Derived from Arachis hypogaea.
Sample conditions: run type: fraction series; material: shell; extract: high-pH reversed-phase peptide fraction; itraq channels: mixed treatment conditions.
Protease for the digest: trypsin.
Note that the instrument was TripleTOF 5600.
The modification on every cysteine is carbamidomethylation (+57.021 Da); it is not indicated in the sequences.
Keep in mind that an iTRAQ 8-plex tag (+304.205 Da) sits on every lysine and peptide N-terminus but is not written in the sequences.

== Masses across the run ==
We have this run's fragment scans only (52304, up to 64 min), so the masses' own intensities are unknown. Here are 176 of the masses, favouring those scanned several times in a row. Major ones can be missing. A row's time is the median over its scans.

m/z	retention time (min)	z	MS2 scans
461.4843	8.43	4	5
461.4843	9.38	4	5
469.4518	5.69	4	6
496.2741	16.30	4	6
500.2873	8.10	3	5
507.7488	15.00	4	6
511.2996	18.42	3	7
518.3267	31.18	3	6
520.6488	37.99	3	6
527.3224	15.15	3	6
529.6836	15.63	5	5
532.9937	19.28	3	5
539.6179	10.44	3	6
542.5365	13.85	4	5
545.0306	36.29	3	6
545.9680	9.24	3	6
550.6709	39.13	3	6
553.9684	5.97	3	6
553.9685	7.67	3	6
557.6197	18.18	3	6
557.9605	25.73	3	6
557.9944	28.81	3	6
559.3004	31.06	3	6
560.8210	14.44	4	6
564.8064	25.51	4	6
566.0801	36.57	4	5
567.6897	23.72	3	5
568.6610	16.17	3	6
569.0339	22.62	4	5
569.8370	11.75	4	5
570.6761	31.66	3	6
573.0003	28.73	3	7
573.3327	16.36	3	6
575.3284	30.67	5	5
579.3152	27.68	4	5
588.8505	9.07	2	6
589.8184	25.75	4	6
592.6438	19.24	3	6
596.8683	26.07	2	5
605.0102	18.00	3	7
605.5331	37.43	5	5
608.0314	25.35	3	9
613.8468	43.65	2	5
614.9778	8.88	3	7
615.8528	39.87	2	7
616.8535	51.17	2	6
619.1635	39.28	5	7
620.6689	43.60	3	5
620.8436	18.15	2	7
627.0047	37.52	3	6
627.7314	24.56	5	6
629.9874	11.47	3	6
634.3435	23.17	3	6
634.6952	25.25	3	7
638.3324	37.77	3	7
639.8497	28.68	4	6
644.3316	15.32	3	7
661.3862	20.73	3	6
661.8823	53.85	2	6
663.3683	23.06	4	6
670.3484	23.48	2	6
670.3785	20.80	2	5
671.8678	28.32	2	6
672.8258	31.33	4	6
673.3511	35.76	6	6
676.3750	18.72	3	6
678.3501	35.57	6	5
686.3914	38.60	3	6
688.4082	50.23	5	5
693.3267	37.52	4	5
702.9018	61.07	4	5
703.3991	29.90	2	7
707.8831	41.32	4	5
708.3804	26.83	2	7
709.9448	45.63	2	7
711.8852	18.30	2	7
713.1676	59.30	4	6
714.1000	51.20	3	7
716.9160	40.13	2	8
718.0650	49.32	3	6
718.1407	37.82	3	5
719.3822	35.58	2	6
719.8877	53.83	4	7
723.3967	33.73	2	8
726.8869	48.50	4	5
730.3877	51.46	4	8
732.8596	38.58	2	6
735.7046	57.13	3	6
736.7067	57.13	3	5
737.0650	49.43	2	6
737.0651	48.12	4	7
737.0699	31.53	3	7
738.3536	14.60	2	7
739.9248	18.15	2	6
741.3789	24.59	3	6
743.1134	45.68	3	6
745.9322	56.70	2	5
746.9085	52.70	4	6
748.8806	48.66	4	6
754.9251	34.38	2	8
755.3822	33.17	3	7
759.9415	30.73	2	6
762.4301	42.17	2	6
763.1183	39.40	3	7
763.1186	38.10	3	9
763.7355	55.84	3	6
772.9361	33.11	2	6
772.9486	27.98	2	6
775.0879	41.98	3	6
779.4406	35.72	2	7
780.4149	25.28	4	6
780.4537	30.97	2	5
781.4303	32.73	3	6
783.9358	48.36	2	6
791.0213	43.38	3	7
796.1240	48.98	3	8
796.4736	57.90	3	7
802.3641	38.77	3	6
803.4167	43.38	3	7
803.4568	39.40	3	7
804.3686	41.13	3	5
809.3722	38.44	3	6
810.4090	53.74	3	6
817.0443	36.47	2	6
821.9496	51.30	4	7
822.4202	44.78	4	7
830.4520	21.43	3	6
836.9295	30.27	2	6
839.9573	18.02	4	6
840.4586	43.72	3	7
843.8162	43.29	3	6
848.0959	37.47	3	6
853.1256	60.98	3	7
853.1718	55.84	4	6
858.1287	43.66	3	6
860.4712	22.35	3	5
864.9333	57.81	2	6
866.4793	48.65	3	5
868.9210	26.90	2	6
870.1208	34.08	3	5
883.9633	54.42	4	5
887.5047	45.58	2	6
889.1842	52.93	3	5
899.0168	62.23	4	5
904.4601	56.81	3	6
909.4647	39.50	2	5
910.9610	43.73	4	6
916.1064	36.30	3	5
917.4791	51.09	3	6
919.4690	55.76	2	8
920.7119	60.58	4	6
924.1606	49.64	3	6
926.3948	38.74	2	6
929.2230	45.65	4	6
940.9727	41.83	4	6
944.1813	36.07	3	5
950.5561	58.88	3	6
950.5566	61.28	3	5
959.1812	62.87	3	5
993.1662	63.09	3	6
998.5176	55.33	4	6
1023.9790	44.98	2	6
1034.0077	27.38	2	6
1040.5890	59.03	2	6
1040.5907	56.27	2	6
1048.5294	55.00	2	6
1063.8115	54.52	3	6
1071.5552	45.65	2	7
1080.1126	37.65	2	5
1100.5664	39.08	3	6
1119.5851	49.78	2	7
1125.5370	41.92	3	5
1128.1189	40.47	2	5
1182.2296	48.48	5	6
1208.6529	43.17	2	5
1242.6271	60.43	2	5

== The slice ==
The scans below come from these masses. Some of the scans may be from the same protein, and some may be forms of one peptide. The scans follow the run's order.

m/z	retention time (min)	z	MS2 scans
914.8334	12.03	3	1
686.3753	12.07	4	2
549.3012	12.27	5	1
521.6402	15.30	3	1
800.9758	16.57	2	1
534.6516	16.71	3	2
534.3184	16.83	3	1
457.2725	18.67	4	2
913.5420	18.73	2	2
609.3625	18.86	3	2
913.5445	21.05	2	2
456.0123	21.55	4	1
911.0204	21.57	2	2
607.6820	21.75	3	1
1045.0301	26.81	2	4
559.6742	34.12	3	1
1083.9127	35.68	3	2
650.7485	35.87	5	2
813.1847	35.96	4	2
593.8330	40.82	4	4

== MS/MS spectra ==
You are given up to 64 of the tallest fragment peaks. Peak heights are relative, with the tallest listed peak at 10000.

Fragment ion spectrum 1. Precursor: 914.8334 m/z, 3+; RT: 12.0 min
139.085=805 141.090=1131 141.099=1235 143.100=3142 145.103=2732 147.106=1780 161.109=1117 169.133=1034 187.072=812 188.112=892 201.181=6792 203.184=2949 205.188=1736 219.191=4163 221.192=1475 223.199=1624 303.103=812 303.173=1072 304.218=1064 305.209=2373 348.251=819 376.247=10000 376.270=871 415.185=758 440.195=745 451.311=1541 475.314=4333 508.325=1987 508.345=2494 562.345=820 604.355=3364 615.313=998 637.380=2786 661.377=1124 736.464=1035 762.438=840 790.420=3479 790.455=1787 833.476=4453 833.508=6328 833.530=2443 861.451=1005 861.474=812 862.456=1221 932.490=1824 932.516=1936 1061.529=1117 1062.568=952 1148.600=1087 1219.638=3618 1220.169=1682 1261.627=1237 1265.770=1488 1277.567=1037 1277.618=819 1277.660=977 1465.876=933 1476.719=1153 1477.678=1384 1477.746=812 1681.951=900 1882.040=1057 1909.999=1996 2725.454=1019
Putative IDs:
- AVEGEAAESEAEKPVEGK (confident)
Labelled peaks: internal-EG 187.072, whole tag 305.209, a1 348.251, b1 376.247, y1 451.311, b2 475.314, y2 508.345, internal-EK 562.345, b3 604.355, y3 637.380, b4 661.377, y4 736.464, b5 790.420, y5 833.508, b6 861.451, b7 932.490, y12-H2O^2 932.516, b8 1061.529, b10 1277.618, y8 1465.876, b12 1477.678, y10 1681.951, y12 1882.040, b13 1909.999

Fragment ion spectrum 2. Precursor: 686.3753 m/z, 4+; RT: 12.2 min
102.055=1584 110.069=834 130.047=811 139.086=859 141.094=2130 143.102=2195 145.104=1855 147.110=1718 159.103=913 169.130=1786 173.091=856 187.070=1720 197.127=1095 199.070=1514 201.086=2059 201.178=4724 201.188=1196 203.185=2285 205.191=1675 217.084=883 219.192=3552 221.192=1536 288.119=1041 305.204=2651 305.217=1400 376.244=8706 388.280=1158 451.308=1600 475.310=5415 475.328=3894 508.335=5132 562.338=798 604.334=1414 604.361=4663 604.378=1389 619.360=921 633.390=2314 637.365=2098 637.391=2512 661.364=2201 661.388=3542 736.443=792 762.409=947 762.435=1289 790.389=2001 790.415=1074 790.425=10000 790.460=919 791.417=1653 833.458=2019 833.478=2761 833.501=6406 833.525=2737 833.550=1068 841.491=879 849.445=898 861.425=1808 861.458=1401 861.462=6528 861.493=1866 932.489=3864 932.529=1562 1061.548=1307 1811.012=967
The same neutral mass as scan 1, at another charge and at about the same time. Recurring here: that scan's b4, b5, b6, b7, b8, y2, y3 and y5.
Putative IDs:
- AVEGEAAESEAEKPVEGK (confident)
Labelled peaks: E immonium 102.055, internal-EA-CO 173.091, internal-EG 187.070, internal-PV 197.127, internal-EA 201.086, internal-AES 288.119, b1 376.244, b2 475.310, y2 508.335, y11^3 604.334, b3 604.361, y3-H2O 619.360, a4 633.390, y3 637.391, b4 661.388, y4 736.443, a5 762.435, b5 790.425, y5 833.501, y10^2 841.491, b6 861.462, b7 932.489, y12-H2O^2 932.529, b8 1061.548, y11 1811.012

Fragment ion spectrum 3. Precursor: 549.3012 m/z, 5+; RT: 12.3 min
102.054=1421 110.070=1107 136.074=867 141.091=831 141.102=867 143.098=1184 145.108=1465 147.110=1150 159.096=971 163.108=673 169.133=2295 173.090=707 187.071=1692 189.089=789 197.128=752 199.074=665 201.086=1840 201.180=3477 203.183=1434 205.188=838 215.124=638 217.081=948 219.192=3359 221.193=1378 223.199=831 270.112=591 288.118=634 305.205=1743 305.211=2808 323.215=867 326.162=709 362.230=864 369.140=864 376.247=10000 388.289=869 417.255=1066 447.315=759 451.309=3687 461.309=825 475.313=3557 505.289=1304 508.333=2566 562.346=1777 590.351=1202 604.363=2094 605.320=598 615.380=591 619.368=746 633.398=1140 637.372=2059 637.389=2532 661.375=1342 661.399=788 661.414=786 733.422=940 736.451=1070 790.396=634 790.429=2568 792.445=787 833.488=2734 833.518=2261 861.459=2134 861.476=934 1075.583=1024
The same neutral mass as scan 2, at another charge and at about the same time. Recurring here: that scan's b3, b4, b5, b6, y2, y3, y4 and y5.
Putative IDs:
- AVEGEAAESEAEKPVEGK (confident)
Labelled peaks: E immonium 102.054, internal-AES 288.118, whole tag 305.211, b1 376.247, y5^2 417.255, a2 447.315, b2 475.313, y2 508.333, b3 604.363, y3-H2O 619.368, y6^2 633.398, y3 637.389, b4 661.375, y4 736.451, b5 790.429, y5 833.518, b6 861.459

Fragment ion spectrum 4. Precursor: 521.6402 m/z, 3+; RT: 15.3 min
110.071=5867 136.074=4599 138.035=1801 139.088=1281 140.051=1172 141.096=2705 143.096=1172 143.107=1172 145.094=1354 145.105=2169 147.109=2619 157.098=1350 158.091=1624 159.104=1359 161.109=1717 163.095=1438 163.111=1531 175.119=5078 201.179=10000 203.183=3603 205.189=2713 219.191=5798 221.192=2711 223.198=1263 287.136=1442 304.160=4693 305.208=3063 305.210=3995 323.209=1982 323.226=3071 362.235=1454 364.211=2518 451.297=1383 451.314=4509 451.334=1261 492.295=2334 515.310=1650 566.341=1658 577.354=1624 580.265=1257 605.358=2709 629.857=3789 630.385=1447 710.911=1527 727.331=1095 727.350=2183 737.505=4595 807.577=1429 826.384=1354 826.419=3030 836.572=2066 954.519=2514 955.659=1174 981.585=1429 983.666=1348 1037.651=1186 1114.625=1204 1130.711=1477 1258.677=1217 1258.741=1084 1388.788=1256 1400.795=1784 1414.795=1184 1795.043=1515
Putative IDs:
- KVFFEER (confident)
Labelled peaks: y1-NH3 158.091, y1 175.119, y2-NH3 287.136, y2 304.160, whole tag 305.210, y4 580.265, b5^2 630.385, y5 727.350, b1 737.505, y6 826.419, b2 836.572, a3 955.659, b3 983.666, b4 1130.711, b6 1388.788

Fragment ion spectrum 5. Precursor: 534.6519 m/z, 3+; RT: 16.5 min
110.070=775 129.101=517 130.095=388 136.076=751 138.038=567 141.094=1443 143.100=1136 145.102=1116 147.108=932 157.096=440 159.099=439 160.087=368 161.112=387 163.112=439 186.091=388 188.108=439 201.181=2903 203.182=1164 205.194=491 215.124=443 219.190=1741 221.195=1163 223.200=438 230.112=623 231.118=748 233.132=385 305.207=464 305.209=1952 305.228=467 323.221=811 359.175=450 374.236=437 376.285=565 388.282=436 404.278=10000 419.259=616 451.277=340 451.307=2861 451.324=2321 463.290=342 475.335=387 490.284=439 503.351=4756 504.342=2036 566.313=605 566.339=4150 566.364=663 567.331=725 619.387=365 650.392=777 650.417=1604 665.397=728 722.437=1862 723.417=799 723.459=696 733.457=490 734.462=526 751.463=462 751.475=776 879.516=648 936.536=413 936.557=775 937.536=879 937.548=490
Putative IDs:
- VVFTQGVDK isolated at M+1 (confident)
Labelled peaks: whole tag 305.209, a1 376.285, b1 404.278, y1 451.324, b2 503.351, y2 566.339, b3 650.417, y4 722.437, b4-H2O 733.457, b4-H2O isotope 734.462, b4 751.463, b5 879.516, b6 936.536, b6 isotope 937.536

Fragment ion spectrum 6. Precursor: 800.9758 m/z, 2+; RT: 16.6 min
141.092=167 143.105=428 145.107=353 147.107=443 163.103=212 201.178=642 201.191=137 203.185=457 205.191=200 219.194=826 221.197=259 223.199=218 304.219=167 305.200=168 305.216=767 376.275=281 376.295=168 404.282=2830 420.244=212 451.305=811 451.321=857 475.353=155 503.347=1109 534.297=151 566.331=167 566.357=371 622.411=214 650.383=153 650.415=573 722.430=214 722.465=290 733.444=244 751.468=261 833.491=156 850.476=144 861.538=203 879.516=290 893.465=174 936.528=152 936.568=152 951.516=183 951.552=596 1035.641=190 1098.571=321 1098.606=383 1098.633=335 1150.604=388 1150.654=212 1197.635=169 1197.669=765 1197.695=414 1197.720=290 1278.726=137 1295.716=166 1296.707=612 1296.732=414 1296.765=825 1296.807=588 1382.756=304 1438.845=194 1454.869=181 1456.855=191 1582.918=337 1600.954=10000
Putative IDs:
- VVFTQGVDK (confident)
Labelled peaks: b1 404.282, y1 451.321, a2 475.353, b2 503.347, a3 622.411, b3 650.415, y4 722.430, b4-H2O 733.444, b4 751.468, b5 879.516, b6 936.528, y6 951.552, y7 1098.606, b8 1150.654, y8 1197.669, precursor 1600.954

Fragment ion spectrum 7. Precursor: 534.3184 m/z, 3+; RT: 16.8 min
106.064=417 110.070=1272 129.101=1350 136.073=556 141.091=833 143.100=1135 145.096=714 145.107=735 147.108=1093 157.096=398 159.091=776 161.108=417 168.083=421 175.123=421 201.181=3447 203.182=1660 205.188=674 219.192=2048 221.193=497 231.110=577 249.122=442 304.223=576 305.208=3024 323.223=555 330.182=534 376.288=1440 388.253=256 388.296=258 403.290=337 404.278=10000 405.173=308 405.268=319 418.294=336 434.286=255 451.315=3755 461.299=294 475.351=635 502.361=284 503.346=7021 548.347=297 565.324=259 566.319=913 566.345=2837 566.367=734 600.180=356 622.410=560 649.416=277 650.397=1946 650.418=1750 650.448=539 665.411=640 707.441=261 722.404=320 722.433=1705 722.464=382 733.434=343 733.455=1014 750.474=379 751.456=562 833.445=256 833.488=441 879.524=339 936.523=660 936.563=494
The same neutral mass as scan 6, at another charge and at about the same time. Shared peaks include scan 6's b1, b2, b3, b4, b5, y1 and y4.
Putative IDs:
- VVFTQGVDK (confident)
Labelled peaks: internal-GV-CO 129.101, internal-GV 157.096, internal-FT-H2O 231.110, internal-FT 249.122, a1 376.288, b1 404.278, y1-NH3 434.286, y1 451.315, a2 475.351, b2 503.346, y2 566.345, b3 650.418, y3 665.411, y4 722.433, b4-H2O 733.455, b4 751.456, b5 879.524, b6 936.563

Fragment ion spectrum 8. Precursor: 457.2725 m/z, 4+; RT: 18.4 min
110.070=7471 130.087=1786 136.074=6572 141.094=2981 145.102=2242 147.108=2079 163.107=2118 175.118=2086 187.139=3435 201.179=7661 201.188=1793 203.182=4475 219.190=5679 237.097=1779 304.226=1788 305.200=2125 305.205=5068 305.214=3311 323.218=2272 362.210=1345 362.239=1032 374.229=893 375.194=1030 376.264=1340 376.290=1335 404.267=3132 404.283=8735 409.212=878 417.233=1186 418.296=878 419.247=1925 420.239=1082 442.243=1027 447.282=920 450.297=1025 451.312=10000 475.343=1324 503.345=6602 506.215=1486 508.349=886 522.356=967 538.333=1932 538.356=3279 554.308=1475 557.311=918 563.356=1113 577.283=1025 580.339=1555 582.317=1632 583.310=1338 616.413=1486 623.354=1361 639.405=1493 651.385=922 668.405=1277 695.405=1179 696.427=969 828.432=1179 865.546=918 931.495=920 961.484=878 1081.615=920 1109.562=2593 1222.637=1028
Putative IDs:
- VVLTIDNQTSK (probable)
Labelled peaks: whole tag 305.214, a1 376.290, b1 404.283, y1 451.312, b2 503.345, y2 538.356, y3 639.405

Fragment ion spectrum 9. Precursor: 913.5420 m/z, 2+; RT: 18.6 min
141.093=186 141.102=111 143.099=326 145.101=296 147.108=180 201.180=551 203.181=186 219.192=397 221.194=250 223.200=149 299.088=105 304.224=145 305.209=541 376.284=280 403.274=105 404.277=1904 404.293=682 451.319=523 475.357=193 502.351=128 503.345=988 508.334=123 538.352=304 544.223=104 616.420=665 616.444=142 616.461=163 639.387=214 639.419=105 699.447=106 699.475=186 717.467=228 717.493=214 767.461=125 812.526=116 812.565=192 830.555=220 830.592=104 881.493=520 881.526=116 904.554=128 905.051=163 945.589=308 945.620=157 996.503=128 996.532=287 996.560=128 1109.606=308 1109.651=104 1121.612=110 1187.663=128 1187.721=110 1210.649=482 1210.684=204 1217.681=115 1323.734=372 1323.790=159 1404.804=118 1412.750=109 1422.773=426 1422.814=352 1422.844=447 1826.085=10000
The same neutral mass as scan 8, at another charge and at about the same time. Shared peaks include that scan's b1, b2, y1 and y2.
Putative IDs:
- VVLTIDNQTSK (confident)
Labelled peaks: whole tag 305.209, a1 376.284, b1 404.277, y1 451.319, a2 475.357, b2 503.345, y2 538.352, b3 616.444, y3 639.387, b4-H2O 699.475, b4 717.493, y4 767.461, b5-H2O 812.565, b5 830.555, y5 881.493, precursor-H2O^2 904.554, precursor-H2O^2 isotope 905.051, b6 945.589, y6 996.532, y7 1109.606, y8 1210.649, y9 1323.734, y10-H2O 1404.804, y10 1422.814, precursor 1826.085

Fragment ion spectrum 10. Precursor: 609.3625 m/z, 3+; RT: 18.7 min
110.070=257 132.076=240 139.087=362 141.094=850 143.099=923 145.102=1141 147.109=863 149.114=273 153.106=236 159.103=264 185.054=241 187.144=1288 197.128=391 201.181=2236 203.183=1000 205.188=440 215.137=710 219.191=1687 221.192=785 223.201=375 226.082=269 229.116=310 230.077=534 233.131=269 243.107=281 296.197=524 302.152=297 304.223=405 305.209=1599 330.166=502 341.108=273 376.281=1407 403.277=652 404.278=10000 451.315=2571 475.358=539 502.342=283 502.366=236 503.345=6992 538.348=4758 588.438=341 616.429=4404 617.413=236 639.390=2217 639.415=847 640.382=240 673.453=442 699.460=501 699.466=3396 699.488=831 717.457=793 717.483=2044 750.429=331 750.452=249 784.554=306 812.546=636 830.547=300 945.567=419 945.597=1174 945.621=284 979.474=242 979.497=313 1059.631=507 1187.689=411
The same neutral mass as scan 9, in a different charge state and at about the same time. The peaks in common include scan 9's b2, b3, b4, b5, b6, y1, y2 and y3.
Putative IDs:
- VVLTIDNQTSK (confident)
Labelled peaks: internal-LT-CO 187.144, internal-LT-H2O 197.128, internal-LT 215.137, internal-ID 229.116, internal-DN 230.077, internal-NQ 243.107, whole tag 305.209, internal-TID 330.166, a1 376.281, b1 404.278, y1 451.315, a2 475.358, b2 503.345, y2 538.348, a3 588.438, b3 616.429, y3 639.390, b4-H2O 699.466, b4 717.483, y4-NH3 750.429, b5-H2O 812.546, b5 830.547, b6 945.597, y6-NH3 979.497, b7 1059.631, b8 1187.689

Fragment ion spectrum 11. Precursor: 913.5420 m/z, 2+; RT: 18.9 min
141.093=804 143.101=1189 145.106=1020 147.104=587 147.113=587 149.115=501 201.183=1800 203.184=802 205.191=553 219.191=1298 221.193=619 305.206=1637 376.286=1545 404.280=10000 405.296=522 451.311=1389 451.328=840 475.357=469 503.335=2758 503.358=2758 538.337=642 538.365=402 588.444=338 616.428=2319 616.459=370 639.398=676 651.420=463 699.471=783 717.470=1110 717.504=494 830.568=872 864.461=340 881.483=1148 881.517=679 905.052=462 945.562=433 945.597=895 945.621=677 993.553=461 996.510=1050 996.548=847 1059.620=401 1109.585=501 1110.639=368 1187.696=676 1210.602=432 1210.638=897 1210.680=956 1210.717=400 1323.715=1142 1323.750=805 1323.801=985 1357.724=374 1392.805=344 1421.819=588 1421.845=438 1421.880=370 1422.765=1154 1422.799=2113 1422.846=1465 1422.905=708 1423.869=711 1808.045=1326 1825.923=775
The same precursor as scan 9 and at about the same time. Shared peaks include scan 9's y1, y3, y5, y6, y7, y8, y9 and y10.
Putative IDs:
- VVLTIDNQTSK (confident)
Labelled peaks: a1 376.286, b1 404.280, y1 451.311, a2 475.357, b2 503.358, y2 538.337, a3 588.444, b3 616.428, y3 639.398, b4-H2O 699.471, b4 717.470, b5 830.568, y5-NH3 864.461, y5 881.483, b6 945.597, y6 996.510, b7 1059.620, y7 1109.585, b8 1187.696, y8 1210.638, y9 1323.750, y10 1422.799

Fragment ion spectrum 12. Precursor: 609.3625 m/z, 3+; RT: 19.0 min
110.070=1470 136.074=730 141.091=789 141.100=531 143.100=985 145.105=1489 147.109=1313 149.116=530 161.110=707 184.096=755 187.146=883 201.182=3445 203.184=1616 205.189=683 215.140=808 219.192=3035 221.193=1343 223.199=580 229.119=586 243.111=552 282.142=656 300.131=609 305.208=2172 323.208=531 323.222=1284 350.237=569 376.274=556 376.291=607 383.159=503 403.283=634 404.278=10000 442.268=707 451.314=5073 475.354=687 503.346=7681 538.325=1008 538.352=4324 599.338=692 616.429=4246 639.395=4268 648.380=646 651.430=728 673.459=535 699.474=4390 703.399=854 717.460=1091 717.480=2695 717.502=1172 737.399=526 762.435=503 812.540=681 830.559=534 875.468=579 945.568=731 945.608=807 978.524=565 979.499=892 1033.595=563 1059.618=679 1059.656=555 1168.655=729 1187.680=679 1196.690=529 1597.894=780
Same precursor as scan 10 and at about the same time. The peaks in common include that scan's b3, b4, b5, b7, b8, y1, y2 and y3.
Putative IDs:
- VVLTIDNQTSK (confident)
Labelled peaks: internal-ID 229.119, whole tag 305.208, b1 404.278, y1 451.314, a2 475.354, b2 503.346, y2 538.352, b3 616.429, y3 639.395, b4-H2O 699.474, y10-NH3^2 703.399, b4 717.480, b5-H2O 812.540, b5 830.559, y6-H2O 978.524, y6-NH3 979.499, b7 1059.618, b8 1187.680

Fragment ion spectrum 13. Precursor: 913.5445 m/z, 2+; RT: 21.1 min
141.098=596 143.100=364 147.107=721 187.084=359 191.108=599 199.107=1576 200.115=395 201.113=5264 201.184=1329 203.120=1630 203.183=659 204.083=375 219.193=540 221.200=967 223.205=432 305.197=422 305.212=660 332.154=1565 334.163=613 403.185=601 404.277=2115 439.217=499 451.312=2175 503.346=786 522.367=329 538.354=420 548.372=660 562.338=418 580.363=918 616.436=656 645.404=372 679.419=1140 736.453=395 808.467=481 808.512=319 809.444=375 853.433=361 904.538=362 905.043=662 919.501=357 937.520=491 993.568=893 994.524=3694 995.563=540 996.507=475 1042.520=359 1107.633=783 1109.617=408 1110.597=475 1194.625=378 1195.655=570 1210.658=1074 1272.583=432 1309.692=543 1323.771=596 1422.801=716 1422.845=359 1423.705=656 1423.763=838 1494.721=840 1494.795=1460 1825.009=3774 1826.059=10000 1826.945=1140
The same precursor as scan 9, but 2 min later. The peaks in common include that scan's b1, b2, b3, y1, y2, y7, y8 and y10.
Putative IDs:
- VVLTIDNQTSK (likely)
Labelled peaks: whole tag 305.212, b1 404.277, y1 451.312, b2 503.346, y2 538.354, b3 616.436, precursor-H2O^2 904.538, precursor-NH3^2 905.043, y6 996.507, y7 1109.617, y8 1210.658, y10 1422.801

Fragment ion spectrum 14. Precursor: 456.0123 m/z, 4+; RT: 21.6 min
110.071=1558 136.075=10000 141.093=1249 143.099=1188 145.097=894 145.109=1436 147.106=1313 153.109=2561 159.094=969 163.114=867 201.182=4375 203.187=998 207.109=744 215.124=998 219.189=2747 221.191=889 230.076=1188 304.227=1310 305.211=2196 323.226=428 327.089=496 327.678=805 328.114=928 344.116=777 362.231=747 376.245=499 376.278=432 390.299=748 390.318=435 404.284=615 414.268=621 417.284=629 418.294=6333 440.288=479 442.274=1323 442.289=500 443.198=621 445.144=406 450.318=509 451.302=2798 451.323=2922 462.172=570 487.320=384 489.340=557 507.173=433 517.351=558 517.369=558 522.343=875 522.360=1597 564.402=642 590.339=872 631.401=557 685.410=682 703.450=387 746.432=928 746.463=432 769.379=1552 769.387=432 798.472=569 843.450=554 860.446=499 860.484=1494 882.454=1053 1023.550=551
Putative IDs:
- IVNDNYLYAK (confident)
Labelled peaks: Y immonium 136.075, a1 390.299, b1 418.294, y1 451.323, b2 517.369, y2 522.360, b3 631.401, b4 746.432, b5-NH3 843.450, b5 860.484, b6 1023.550

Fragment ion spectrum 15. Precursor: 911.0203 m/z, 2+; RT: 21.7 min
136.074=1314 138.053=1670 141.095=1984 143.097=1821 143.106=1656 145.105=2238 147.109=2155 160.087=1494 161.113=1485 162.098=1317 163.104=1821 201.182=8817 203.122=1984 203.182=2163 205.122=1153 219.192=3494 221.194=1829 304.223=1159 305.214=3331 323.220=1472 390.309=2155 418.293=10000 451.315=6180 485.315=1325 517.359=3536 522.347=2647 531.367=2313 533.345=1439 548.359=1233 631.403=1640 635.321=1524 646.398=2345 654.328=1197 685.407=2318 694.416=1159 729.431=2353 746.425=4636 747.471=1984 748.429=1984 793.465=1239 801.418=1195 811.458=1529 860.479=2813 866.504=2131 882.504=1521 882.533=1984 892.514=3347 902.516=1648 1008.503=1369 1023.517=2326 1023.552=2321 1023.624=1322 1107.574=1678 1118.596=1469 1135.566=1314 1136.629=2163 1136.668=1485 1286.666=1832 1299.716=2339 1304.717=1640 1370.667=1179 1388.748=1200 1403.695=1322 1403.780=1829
Same neutral mass as scan 14, at another charge and at about the same time. Recurring here: that scan's b1, b2, b3, b4, b5, b6, y1 and y2.
Putative IDs:
- IVNDNYLYAK (confident)
Labelled peaks: Y immonium 136.074, a1 390.309, b1 418.293, y1 451.315, b2 517.359, y2 522.347, b3 631.403, y3 685.407, b4 746.425, b5 860.479, precursor-NH3^2 902.516, b6 1023.552, b7-H2O 1118.596, b7 1136.629, y8-H2O 1286.666

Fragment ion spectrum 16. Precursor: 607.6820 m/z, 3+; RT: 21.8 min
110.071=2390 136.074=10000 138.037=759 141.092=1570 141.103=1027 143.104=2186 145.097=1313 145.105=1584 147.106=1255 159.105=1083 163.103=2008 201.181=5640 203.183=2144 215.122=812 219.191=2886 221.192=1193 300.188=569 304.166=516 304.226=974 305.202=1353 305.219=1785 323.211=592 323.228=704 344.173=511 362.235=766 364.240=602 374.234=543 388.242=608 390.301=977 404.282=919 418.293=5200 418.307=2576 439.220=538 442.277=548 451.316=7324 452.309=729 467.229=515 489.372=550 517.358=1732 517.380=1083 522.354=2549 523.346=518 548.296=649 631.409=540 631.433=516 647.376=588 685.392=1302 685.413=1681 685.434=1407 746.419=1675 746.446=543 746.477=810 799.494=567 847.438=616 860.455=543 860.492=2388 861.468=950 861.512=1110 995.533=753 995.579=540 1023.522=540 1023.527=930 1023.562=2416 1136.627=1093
The same neutral mass as scan 15, at another charge and at about the same time. Recurring here: that scan's b1, b2, b3, b5, b7, y1, y2 and y3.
Putative IDs:
- IVNDNYLYAK (confident)
Labelled peaks: Y immonium 136.074, a1 390.301, b1 418.293, y1 451.316, a2 489.372, b2 517.358, y2 522.354, b3 631.409, y3 685.413, b4 746.446, b5 860.492, b6 1023.527, b7 1136.627

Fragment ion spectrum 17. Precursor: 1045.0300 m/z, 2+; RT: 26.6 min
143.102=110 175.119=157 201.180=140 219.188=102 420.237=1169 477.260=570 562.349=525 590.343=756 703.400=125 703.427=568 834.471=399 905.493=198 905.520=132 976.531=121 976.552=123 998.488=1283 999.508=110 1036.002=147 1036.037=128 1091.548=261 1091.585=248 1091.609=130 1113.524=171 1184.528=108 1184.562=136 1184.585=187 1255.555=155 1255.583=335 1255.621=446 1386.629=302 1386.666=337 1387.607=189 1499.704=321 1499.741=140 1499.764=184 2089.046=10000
Putative IDs:
- DGILMAADTGGSYGSTLR (confident)
Labelled peaks: y1 175.119, b1 420.237, b2 477.260, a3 562.349, b3 590.343, b4 703.427, b5 834.471, b6 905.520, b7 976.552, y10 998.488, precursor-H2O^2 1036.037, b8 1091.585, y11 1113.524, y12 1184.562, y13 1255.583, y14 1386.629, y15 1499.704, precursor 2089.046

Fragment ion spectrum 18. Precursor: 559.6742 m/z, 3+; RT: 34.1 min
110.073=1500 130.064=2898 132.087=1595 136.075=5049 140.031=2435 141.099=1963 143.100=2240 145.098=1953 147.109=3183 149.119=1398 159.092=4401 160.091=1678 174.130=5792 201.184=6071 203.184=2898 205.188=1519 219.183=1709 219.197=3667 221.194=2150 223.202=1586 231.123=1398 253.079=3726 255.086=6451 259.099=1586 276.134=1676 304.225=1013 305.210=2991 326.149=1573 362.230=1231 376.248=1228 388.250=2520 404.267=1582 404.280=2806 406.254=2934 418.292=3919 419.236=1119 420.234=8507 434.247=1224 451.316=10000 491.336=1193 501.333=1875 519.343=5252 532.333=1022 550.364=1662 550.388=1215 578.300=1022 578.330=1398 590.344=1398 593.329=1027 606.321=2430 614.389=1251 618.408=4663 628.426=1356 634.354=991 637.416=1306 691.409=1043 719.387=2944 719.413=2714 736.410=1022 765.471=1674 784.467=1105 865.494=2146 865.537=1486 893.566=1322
Putative IDs:
- TLVFQFSVK (probable)
Labelled peaks: whole tag 305.210, b1 406.254, y1 451.316, b2-H2O 501.333, b2 519.343, y2 550.388, b3 618.408, y3 637.416, b4 765.471

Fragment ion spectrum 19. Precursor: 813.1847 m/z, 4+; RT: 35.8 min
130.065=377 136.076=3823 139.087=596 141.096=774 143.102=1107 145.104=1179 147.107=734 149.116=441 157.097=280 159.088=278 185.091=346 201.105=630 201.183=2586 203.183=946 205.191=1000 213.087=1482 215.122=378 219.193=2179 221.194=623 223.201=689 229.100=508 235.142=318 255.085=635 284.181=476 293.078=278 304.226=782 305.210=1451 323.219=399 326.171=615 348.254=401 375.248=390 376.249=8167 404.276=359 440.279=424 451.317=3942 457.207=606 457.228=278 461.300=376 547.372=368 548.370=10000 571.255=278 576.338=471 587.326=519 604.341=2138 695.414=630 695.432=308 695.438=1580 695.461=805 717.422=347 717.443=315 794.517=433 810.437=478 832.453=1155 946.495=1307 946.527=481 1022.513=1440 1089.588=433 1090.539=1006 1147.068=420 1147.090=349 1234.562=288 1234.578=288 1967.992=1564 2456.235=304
Putative IDs:
- APMIDNPDFKDDPDLYVFPK (confident)
Labelled peaks: Y immonium 136.076, internal-PD-CO 185.091, internal-PM-CO 201.105, internal-PD 213.087, internal-PM 229.100, whole tag 305.210, internal-PDL 326.171, a1 348.254, b1 376.249, y1 451.317, internal-PMID 457.207, y2 548.370, internal-PMIDN 571.255, b3 604.341, y3 695.438, b4 717.422, b5 832.453, b6 946.495, internal-PDFKDD 1022.513, b14^2 1090.539, b15^2 1147.090, b12 1967.992, b16 2456.235

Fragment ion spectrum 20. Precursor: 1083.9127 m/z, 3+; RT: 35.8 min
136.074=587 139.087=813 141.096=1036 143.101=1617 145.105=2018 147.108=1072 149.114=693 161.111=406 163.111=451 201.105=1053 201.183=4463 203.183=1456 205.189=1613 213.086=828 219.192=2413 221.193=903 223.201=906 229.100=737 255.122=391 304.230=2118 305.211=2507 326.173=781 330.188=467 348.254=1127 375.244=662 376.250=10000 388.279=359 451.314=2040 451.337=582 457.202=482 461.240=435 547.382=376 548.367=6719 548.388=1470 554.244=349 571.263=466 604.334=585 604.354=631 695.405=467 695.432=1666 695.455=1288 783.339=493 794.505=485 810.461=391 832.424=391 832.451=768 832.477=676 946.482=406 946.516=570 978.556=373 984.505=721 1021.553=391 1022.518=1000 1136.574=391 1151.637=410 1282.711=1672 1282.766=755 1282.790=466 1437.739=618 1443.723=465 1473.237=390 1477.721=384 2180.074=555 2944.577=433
Same neutral mass as scan 19, at another charge and at about the same time. The peaks in common include scan 19's b1, b3, b5, b6, y1, y2 and y3.
Putative IDs:
- APMIDNPDFKDDPDLYVFPK (confident)
Labelled peaks: Y immonium 136.074, whole tag 305.211, a1 348.254, b1 376.250, y1 451.314, y2 548.367, b3 604.334, y3 695.432, y4 794.505, b5 832.451, b6 946.482, b12^2 984.505, y8 1282.711, y19^2 1437.739, b14 2180.074

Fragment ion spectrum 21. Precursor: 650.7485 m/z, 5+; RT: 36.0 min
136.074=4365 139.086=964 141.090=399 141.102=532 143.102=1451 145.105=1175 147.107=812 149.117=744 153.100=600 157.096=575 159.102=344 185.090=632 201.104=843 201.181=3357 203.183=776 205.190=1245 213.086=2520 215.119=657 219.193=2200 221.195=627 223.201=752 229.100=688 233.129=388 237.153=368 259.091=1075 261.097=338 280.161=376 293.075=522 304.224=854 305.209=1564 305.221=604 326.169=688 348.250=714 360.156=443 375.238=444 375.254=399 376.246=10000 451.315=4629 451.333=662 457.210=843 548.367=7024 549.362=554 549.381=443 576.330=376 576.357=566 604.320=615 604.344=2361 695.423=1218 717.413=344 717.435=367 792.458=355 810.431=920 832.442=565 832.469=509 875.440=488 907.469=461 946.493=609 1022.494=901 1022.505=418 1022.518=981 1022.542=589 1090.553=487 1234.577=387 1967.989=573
Same neutral mass as scan 19, in a different charge state and at about the same time. Recurring here: that scan's b4, b5, b6, b12, b14^2, y1, y2 and y3.
Putative IDs:
- APMIDNPDFKDDPDLYVFPK (probable)
Labelled peaks: Y immonium 136.074, internal-PD-CO 185.090, internal-PM-CO 201.104, internal-PD 213.086, internal-PM 229.100, whole tag 305.209, internal-PDL 326.169, a1 348.250, internal-MID 360.156, b1 376.246, y1 451.315, internal-PMID 457.210, y2 548.367, a3 576.357, b3 604.344, y3 695.423, b4 717.435, internal-DFKD 810.431, b5 832.442, b6 946.493, internal-PDFKDD 1022.505, b14^2 1090.553, b12 1967.989

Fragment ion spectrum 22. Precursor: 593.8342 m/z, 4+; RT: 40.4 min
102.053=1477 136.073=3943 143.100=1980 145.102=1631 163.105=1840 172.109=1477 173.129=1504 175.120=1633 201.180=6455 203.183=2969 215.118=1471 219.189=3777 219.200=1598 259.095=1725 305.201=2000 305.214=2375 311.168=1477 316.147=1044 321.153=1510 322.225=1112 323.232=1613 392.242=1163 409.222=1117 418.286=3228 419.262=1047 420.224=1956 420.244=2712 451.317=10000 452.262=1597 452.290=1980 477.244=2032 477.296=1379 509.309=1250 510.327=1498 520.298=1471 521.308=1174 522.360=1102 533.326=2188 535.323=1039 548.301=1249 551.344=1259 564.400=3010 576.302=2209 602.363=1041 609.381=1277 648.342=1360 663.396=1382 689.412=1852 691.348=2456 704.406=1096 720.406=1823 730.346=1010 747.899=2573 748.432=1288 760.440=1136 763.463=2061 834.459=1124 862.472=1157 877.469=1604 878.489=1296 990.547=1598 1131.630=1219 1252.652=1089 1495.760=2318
Putative IDs:
- DLDYIGRDELLEALK isolated at M+1 (confident)
Labelled peaks: Y immonium 136.073, whole tag 305.214, a1 392.242, b1 420.244, y1 451.317, b2 533.326, y7-H2O^2 551.344, y2 564.400, b3 648.342, b9^2 691.348, b10^2 747.899, b8 1252.652

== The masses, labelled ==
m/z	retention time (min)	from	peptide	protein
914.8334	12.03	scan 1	AVEGEAAESEAEKPVEGK	Patellin-3 (A0A445A6E4)
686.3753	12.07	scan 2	AVEGEAAESEAEKPVEGK	Patellin-3 (A0A445A6E4)
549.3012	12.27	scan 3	AVEGEAAESEAEKPVEGK	Patellin-3 (A0A445A6E4)
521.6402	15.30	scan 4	KVFFEER	Calreticulin (A0A445BKU9)
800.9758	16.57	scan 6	VVFTQGVDK	Patellin-3 (A0A445A6E4)
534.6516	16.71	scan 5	VVFTQGVDK isolated at M+1	Patellin-3 (A0A445A6E4)
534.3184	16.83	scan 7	VVFTQGVDK	Patellin-3 (A0A445A6E4)
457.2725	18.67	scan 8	VVLTIDNQTSK	Patellin-3 (A0A445A6E4)
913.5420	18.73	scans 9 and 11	VVLTIDNQTSK	Patellin-3 (A0A445A6E4)
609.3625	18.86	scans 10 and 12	VVLTIDNQTSK	Patellin-3 (A0A445A6E4)
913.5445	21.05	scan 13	VVLTIDNQTSK (uncertain)	Patellin-3 (A0A445A6E4), if the peptide is right
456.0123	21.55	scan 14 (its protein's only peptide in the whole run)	IVNDNYLYAK	Nucleolar protein 56 (A0A444Z111) (rests on one peptide)
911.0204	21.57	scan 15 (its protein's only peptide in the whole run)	IVNDNYLYAK	Nucleolar protein 56 (A0A444Z111) (rests on one peptide)
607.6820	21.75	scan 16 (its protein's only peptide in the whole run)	IVNDNYLYAK	Nucleolar protein 56 (A0A444Z111) (rests on one peptide)
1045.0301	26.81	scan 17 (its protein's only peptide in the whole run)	DGILMAADTGGSYGSTLR	Proteasome subunit beta (A0A445CNU0) (rests on one peptide)
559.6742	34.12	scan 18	TLVFQFSVK	Calreticulin (A0A445BKU9)
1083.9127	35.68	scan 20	APMIDNPDFKDDPDLYVFPK	Calreticulin (A0A445BKU9)
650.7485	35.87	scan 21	APMIDNPDFKDDPDLYVFPK	Calreticulin (A0A445BKU9)
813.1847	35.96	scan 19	APMIDNPDFKDDPDLYVFPK	Calreticulin (A0A445BKU9)
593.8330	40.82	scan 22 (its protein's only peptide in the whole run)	DLDYIGRDELLEALK isolated at M+1	AAA+ ATPase domain-containing protein (A0A445B570) (rests on one peptide)

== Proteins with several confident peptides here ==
- Scans 1, 2, 3, 5, 6, 7, 8, 9, 10, 11 and 12: 3 peptides of Patellin-3 (Ahy_B03g067309, A0A445A6E4). These scans cover residues 62-79, 354-362 and 606-616 of its 631 residues. Scan 13 may belong here too.
- Scans 4, 18, 19, 20 and 21: 3 peptides of Calreticulin (Ahy_A09g044816, A0A445BKU9). These scans cover residues 25-31, 95-103 and 297-316 of its 417 residues.